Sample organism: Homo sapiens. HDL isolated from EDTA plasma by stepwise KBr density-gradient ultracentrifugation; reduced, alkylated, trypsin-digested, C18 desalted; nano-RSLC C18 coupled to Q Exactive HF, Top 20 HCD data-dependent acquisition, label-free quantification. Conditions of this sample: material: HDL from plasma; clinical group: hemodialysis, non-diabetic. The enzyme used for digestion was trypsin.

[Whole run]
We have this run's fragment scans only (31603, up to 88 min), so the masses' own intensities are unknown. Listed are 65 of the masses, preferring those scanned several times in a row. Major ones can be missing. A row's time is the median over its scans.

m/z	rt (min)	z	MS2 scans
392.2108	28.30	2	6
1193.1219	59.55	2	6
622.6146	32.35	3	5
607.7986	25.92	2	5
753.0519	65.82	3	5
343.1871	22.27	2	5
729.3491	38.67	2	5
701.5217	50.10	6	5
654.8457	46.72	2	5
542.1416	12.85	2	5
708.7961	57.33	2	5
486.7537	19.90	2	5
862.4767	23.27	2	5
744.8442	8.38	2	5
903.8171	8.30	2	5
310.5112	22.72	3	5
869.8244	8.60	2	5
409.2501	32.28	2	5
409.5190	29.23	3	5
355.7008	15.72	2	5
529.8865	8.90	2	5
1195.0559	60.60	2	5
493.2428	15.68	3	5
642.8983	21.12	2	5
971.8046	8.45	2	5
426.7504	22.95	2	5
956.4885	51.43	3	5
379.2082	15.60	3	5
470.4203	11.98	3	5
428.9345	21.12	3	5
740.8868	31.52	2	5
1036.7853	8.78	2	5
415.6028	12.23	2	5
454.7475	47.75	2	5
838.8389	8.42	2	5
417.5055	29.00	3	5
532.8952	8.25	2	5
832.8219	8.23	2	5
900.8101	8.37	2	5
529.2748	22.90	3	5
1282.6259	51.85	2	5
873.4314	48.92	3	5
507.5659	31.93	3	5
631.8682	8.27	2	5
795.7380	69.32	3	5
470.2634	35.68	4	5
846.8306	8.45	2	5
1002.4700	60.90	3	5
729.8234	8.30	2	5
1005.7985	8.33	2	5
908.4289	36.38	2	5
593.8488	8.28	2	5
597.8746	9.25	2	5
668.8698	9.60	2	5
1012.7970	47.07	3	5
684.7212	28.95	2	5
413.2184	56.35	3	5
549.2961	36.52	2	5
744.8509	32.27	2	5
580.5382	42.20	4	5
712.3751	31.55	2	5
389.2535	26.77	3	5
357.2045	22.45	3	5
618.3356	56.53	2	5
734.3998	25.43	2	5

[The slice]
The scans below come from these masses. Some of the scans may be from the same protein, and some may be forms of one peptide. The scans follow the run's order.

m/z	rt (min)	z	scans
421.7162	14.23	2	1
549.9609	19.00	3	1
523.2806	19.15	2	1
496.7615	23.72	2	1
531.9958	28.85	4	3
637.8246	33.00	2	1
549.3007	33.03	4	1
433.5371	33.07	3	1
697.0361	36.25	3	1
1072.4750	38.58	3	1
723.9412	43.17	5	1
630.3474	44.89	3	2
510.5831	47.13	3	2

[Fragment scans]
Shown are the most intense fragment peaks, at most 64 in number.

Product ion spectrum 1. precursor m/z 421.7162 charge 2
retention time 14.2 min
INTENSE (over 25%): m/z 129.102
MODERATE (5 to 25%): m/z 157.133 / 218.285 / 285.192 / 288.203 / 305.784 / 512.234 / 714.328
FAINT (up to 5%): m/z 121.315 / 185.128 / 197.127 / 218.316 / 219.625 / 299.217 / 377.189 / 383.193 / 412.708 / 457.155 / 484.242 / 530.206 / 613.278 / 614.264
Identified fragments: 512.234 -> y4 | 613.278 -> y5 | 714.328 -> y6 | 412.708 -> precursor-18^2
Suggested sequence: KTTTYTQ
Conf.: 0.80
Protein: Junction plakoglobin (JUP, P14923), if the peptide is right

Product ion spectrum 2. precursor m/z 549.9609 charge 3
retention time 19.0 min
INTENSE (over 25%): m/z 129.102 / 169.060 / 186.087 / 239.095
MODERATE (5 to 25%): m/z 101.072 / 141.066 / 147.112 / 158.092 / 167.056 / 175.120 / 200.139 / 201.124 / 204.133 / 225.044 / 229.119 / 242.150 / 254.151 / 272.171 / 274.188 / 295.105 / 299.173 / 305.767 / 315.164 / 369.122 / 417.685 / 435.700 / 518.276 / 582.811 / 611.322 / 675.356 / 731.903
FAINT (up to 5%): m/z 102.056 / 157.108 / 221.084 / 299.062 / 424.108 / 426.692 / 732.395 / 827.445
Identified fragments: 175.120 -> y1 | 272.171 -> y2 | 518.276 -> y9^2 | 611.322 -> y11^2 | 675.356 -> y12^2 | 731.903 -> y13^2 | 186.087 -> b2 | 299.173 -> b3 | 157.108 -> y1-18 | 169.060 -> b2-17 | 158.092 -> a2 | 242.150 -> LQ internal | 315.164 -> QSV internal | 101.072 -> immonium Q
Suggested sequence: ANLQSVPH[+57.0215]ASASRPR
Conf.: 0.35
Protein: Apolipoprotein L1 (APOL1, O14791), if the peptide is right

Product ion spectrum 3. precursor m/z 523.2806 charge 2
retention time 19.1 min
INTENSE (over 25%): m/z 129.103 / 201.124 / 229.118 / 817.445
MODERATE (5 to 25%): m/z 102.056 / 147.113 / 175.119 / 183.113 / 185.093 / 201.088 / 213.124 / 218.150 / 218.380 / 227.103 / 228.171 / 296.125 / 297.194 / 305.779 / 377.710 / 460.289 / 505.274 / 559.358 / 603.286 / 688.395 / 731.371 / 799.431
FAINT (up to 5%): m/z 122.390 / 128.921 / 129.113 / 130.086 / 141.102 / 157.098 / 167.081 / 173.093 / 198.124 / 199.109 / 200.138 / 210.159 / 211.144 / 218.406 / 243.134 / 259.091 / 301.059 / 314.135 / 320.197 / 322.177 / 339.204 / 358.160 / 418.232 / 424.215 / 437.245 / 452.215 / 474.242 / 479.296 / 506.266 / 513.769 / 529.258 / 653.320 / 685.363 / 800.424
Identified fragments: 147.113 -> y1 | 460.289 -> y3 | 559.358 -> y4 | 688.395 -> y5 | 817.445 -> y6 | 229.118 -> b2 | 358.160 -> b3 | 129.103 -> y1-18 | 130.086 -> y1-17 | 799.431 -> y6-18 | 800.424 -> y6-17 | 201.124 -> a2 | 243.134 -> LE internal | 259.091 -> EE internal | 102.056 -> immonium E
Suggested sequence: DLEEVK[+57.0215]QK
Conf.: 0.70
Protein: Apolipoprotein A-I (APOA1, P15497, Bos taurus), a common contaminant, if the peptide is right

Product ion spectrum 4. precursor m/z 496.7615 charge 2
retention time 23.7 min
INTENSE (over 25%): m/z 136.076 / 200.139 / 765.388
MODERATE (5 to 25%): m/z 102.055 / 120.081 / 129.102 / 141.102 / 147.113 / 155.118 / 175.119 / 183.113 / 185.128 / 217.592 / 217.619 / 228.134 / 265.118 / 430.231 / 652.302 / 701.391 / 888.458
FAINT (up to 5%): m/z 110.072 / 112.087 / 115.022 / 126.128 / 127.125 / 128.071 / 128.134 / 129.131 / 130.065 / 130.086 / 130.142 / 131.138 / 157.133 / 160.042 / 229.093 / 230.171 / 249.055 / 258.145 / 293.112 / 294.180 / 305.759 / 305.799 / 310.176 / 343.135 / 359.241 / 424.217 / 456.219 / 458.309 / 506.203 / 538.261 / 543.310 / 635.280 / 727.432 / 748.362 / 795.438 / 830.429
Identified fragments: 147.113 -> y1 | 310.176 -> y2 | 424.217 -> y3 | 538.261 -> y4 | 652.302 -> y5 | 765.388 -> y6 | 228.134 -> b2 | 129.102 -> y1-18 | 130.086 -> y1-17 | 635.280 -> y5-17 | 748.362 -> y6-17 | 200.139 -> a2 | 229.093 -> NN internal | 343.135 -> NNN internal | 456.219 -> LNNN internal | 136.076 -> immonium Y
Suggested sequence: NILNNNYK
Conf.: 0.99
Protein: Apolipoprotein L1 (APOL1, O14791)

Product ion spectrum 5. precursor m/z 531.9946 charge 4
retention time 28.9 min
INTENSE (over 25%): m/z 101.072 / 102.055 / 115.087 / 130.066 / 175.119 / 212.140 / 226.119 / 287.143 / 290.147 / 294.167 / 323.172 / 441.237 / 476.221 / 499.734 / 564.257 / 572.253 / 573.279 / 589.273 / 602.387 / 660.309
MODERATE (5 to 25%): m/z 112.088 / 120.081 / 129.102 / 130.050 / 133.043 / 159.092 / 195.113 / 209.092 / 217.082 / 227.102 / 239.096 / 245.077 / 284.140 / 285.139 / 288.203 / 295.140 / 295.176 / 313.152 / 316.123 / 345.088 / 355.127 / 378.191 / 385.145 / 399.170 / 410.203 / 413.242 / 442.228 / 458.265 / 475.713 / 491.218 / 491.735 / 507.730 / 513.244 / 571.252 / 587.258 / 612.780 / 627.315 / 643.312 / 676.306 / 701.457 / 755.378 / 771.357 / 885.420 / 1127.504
Identified fragments: 175.119 -> y1 | 227.102 -> y3^2 | 572.253 -> y8^2 | 499.734 -> y15^4 | 643.312 -> b5 | 885.420 -> b7 | 491.735 -> b8^2 | 676.306 -> y10-17^2 | 102.055 -> a1 | 101.072 -> immonium Q | 112.088 -> immonium R-17 | 120.081 -> immonium F | 159.092 -> immonium W
Suggested sequence: EAQKWNQPWLEFDM[+15.9949]MR
Conf.: 0.45
Also possible: EAQKWNQPWLEFDMM[+15.9949]R, 0.40
Localization is not certain.
Protein: Large ribosomal subunit protein bL19m (MRPL19, P49406)

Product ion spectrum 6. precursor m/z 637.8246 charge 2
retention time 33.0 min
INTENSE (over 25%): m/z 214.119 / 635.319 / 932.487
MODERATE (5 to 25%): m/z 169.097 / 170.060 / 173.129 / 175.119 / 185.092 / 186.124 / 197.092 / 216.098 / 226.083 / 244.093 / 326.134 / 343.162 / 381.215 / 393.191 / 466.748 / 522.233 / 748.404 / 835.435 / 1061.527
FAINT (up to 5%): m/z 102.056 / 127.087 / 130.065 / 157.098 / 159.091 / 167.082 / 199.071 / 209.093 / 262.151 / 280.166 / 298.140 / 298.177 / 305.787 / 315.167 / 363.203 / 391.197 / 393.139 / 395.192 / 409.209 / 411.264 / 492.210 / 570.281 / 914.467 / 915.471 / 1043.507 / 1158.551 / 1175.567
Identified fragments: 175.119 -> y1 | 262.151 -> y2 | 393.191 -> y3 | 522.233 -> y4 | 635.319 -> y5 | 748.404 -> y6 | 835.435 -> y7 | 932.487 -> y8 | 466.748 -> y8^2 | 1061.527 -> y9 | 1175.567 -> y10 | 214.119 -> b2 | 343.162 -> b3 | 1158.551 -> y10-17 | 197.092 -> b2-17 | 326.134 -> b3-17 | 186.124 -> a2 | 315.167 -> a3 | 157.098 -> PS-28 internal | 167.082 -> PS-18 internal | 185.092 -> PS internal | 216.098 -> NE-28 internal | 226.083 -> NE-18 internal | 244.093 -> NE internal | 280.166 -> PSI-18 internal | 298.177 -> PSI internal | 411.264 -> PSIL internal | 102.056 -> immonium E
Suggested sequence: VNEPSILEMSR
Conf.: 0.99
Protein: Apolipoprotein L1 (APOL1, O14791)

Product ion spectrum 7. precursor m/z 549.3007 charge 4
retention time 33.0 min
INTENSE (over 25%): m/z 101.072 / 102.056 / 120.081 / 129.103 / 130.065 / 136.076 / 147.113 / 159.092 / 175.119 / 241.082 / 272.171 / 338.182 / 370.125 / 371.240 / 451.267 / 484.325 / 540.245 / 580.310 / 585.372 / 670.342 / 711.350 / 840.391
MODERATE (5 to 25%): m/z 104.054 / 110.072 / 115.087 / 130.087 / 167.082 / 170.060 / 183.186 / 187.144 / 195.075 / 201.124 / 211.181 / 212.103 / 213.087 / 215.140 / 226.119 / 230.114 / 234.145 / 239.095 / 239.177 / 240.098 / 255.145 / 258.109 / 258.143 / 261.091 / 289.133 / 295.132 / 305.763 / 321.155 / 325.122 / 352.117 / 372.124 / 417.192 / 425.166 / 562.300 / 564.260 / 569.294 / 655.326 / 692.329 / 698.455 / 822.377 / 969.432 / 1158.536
Identified fragments: 175.119 -> y1 | 272.171 -> y2 | 371.240 -> y3 | 484.325 -> y4 | 585.372 -> y5 | 698.455 -> y6 | 289.133 -> b2 | 417.192 -> b3 | 564.260 -> b4 | 1158.536 -> b9 | 692.329 -> b11^2 | 255.145 -> y2-17 | 101.072 -> immonium Q | 102.056 -> immonium E | 110.072 -> immonium H | 120.081 -> immonium F
Suggested sequence: C[+57.0215]KQFVEQHTPQLLTLVPR
Conf.: 0.99
Protein: Pulmonary surfactant-associated protein B (SFTPB, P07988)

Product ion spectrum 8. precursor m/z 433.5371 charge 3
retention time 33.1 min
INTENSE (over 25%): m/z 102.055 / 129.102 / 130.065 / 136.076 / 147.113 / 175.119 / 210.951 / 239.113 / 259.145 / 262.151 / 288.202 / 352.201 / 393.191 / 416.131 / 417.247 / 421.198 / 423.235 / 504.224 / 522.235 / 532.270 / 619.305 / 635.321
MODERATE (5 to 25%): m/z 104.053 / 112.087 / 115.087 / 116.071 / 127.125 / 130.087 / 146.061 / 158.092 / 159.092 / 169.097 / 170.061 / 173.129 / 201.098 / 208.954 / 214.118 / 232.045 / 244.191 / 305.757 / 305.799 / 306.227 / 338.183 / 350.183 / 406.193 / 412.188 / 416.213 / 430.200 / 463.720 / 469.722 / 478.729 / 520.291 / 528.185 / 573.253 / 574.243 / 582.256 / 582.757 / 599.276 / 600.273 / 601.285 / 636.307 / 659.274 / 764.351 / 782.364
Against scan 6, the neutral mass is about 23.95 Da heavier. Recurring here: that scan's b2, y1, y2 and y3. Shifted by that mass, divided by the ion's charge: that scan's y5 to 659.274, y8^2 to 478.729.
Identified fragments: 175.119 -> y1 | 262.151 -> y2 | 393.191 -> y3 | 659.274 -> y5 | 430.200 -> y7^2 | 478.729 -> y8^2 | 600.273 -> y10^2 | 214.118 -> b2 | 158.092 -> y1-17 | 528.185 -> y4-18 | 421.198 -> y7-18^2 | 469.722 -> y8-18^2 | 102.055 -> immonium E | 104.053 -> immonium M | 112.087 -> immonium R-17
Suggested sequence: VNEPSILEMSR with an aluminium ion in place of three protons (+23.958 Da); the site is not settled
Conf.: 0.90
Protein: Apolipoprotein L1 (APOL1, O14791)

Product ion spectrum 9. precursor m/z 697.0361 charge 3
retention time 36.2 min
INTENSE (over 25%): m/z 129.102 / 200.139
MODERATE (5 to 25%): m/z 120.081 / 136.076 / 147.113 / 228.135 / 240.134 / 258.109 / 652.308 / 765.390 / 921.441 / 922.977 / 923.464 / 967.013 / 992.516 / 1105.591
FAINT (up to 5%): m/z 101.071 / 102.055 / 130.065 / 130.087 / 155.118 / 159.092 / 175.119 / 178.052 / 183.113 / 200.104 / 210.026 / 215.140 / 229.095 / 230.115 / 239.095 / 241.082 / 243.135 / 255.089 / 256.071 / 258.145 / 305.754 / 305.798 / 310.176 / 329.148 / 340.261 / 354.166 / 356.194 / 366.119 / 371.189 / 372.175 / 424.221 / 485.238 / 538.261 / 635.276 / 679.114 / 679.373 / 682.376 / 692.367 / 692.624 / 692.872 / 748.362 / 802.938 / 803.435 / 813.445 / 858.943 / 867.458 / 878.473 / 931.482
Relative to scan 4, the neutral mass is about 1096.58 Da heavier. The peaks in common include scan 4's y1, y2, y3, y4, y5 and y6.
Identified fragments: 147.113 -> y1 | 310.176 -> y2 | 424.221 -> y3 | 538.261 -> y4 | 652.308 -> y5 | 765.390 -> y6 | 878.473 -> y7 | 992.516 -> y8 | 1105.591 -> y9 | 802.938 -> y13^2 | 867.458 -> y14^2 | 931.482 -> y15^2 | 967.013 -> y16^2 | 228.135 -> b2 | 356.194 -> b3 | 485.238 -> b4 | 130.087 -> y1-17 | 635.276 -> y5-17 | 748.362 -> y6-17 | 858.943 -> y14-17^2 | 922.977 -> y15-17^2 | 129.102 -> a1 | 200.139 -> a2 | 200.104 -> AQ internal | 215.140 -> EL-28 internal | 229.095 -> NN internal | 230.115 -> QE-28 internal | 240.134 -> EK-18 internal | 243.135 -> EL internal | 258.109 -> QE internal | 258.145 -> EK internal | 329.148 -> AQE internal | 354.166 -> ELE-18 internal | 372.175 -> ELE internal | 101.071 -> immonium Q | 102.055 -> immonium E | 136.076 -> immonium Y | 803.435 -> y13^2 iso1
Suggested sequence: [+57.0215]-VAQELEEKLNILNNNYK
Conf.: 0.85
Protein: Apolipoprotein L1 (APOL1, O14791)

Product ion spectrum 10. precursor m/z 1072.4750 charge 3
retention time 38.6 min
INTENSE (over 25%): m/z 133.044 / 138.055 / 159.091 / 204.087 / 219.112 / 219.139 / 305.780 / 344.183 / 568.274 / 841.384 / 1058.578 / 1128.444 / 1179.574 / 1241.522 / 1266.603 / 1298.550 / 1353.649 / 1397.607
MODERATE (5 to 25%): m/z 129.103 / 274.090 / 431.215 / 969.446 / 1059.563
Identified fragments: 344.183 -> y3 | 431.215 -> y4 | 568.274 -> y5 | 841.384 -> y7 | 969.446 -> y8 | 1179.574 -> y10 | 1266.603 -> y11 | 1353.649 -> y12 | 1128.444 -> b10 | 1241.522 -> b11 | 1298.550 -> b12 | 1397.607 -> b13 | 133.044 -> immonium C(cam) | 159.091 -> immonium W
Suggested sequence: GWDAHTTC[+57.0215]QALGVC[+57.0215]GTM[+15.9949]SSPLQC[+57.0215]IHSPDL
Conf.: 0.90
Protein: Pulmonary surfactant-associated protein B (SFTPB, P07988)

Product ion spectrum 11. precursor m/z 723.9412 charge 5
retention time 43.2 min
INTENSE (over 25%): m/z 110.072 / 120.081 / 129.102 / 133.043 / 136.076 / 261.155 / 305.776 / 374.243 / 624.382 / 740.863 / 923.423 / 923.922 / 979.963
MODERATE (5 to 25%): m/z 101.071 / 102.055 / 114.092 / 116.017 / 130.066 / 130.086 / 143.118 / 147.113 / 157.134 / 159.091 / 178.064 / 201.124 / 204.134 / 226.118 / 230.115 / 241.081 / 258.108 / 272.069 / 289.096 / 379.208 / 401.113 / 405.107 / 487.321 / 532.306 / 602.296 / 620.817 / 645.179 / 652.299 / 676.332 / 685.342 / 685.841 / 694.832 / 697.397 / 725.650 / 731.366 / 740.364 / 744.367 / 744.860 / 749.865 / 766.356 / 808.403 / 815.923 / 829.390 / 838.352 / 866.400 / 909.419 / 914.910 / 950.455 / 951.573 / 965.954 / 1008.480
Identified fragments: 147.113 -> y1 | 261.155 -> y2 | 374.243 -> y3 | 487.321 -> y4 | 624.382 -> y5 | 951.573 -> y8 | 620.817 -> y10^2 | 685.342 -> y11^2 | 829.390 -> y13^2 | 379.208 -> b4 | 909.419 -> b8 | 1008.480 -> b9 | 694.832 -> b12^2 | 744.367 -> b13^2 | 808.403 -> b15^2 | 923.423 -> b17^2 | 979.963 -> b18^2 | 129.102 -> y1-18 | 130.086 -> y1-17 | 676.332 -> y11-18^2 | 740.364 -> y12-18^2 | 740.863 -> y12-17^2 | 914.910 -> b17-17^2 | 157.134 -> a2 | 230.115 -> QE-28 internal | 258.108 -> QE internal | 289.096 -> C[+57.0215]Q internal | 405.107 -> C[+57.0215]ED internal | 101.071 -> immonium Q | 102.055 -> immonium E | 110.072 -> immonium H | 133.043 -> immonium C(cam) | 159.091 -> immonium W | 923.922 -> b17^2 iso1
Suggested sequence: ALGHC[+57.0215]LQEVWGHVGADDLC[+57.0215]QEC[+57.0215]EDIVHILNK
Conf.: 0.99
Protein: Pulmonary surfactant-associated protein B (SFTPB, P07988)

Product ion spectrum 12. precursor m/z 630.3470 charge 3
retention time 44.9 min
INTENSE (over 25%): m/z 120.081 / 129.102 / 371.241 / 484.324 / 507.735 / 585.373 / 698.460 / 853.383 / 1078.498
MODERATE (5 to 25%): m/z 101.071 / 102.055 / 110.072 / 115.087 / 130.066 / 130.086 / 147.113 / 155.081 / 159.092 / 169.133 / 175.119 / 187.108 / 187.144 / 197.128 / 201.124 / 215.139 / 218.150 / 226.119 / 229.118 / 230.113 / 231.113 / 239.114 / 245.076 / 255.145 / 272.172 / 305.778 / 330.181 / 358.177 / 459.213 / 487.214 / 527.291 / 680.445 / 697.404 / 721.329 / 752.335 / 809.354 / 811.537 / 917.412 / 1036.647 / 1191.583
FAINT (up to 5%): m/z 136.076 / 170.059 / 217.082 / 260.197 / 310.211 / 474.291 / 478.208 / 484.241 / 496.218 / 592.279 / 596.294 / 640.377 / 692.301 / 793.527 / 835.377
Compared with scan 7, the neutral mass is about 305.15 Da lighter. Shared peaks include scan 7's y1, y2, y3, y4, y5 and y6. Shifted by that mass: scan 7's b9 to 853.383 (b7 here).
Identified fragments: 175.119 -> y1 | 272.172 -> y2 | 371.241 -> y3 | 484.324 -> y4 | 585.373 -> y5 | 698.460 -> y6 | 811.537 -> y7 | 1036.647 -> y9 | 358.177 -> b3 | 487.214 -> b4 | 752.335 -> b6 | 853.383 -> b7 | 1078.498 -> b9 | 1191.583 -> b10 | 596.294 -> b10^2 | 255.145 -> y2-17 | 680.445 -> y6-18 | 793.527 -> y7-18 | 835.377 -> b7-18 | 231.113 -> a2 | 330.181 -> a3 | 169.133 -> VP-28 internal | 187.144 -> LT-28 internal | 197.128 -> VP internal | 201.124 -> VE-28 internal | 215.139 -> LT internal | 226.119 -> PQ internal | 229.118 -> VE internal | 239.114 -> HT internal | 310.211 -> LVP internal | 496.218 -> EQHT internal | 101.071 -> immonium Q | 102.055 -> immonium E | 110.072 -> immonium H | 120.081 -> immonium F
Suggested sequence: [-17.0265]-QFVEQHTPQLLTLVPR
Conf.: 0.99
Protein: Pulmonary surfactant-associated protein B (SFTPB, P07988)

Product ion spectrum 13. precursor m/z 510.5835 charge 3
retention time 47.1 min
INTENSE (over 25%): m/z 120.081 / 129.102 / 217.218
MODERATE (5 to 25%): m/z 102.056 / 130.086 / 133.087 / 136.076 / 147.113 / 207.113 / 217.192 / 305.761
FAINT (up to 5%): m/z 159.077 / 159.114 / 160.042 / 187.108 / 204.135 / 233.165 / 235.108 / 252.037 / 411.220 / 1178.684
Identified fragments: no assignments
Suggested sequence: unknown

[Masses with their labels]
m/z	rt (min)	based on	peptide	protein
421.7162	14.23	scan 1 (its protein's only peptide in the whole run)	KTTTYTQ (uncertain)	JUP, if the peptide is right (rests on one peptide)
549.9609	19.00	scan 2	ANLQSVPH[+57.0215]ASASRPR (only a guess)	APOL1, if the peptide is right
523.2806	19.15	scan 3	DLEEVK[+57.0215]QK (uncertain)	APOA1 of Bos taurus, a contaminant, if the peptide is right
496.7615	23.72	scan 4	NILNNNYK	APOL1
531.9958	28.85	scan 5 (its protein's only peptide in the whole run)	EAQKWNQPWLEFDM[+15.9949]MR (site uncertain)	MRPL19 (rests on one peptide)
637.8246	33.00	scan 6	VNEPSILEMSR	APOL1
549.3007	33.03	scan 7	C[+57.0215]KQFVEQHTPQLLTLVPR	SFTPB
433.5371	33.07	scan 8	VNEPSILEMSR and an aluminium ion in place of three protons (+23.958 Da), position not fixed by the fragments	APOL1
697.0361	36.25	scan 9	[+57.0215]-VAQELEEKLNILNNNYK	APOL1
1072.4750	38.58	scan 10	GWDAHTTC[+57.0215]QALGVC[+57.0215]GTM[+15.9949]SSPLQC[+57.0215]IHSPDL	SFTPB
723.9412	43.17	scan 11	ALGHC[+57.0215]LQEVWGHVGADDLC[+57.0215]QEC[+57.0215]EDIVHILNK	SFTPB
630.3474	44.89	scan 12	[-17.0265]-QFVEQHTPQLLTLVPR	SFTPB
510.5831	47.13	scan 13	unassigned	-

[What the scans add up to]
- Scans 4, 6, 8 and 9: 3 peptides of Apolipoprotein L1 (APOL1, O14791). These scans cover residues 321-331 and 374-390 of its 398 residues. Scan 2 may belong here too.
- Scans 7, 10, 11 and 12: 4 peptides of Pulmonary surfactant-associated protein B (SFTPB, P07988). These scans cover residues 51-81 and 335-381 of its 381 residues.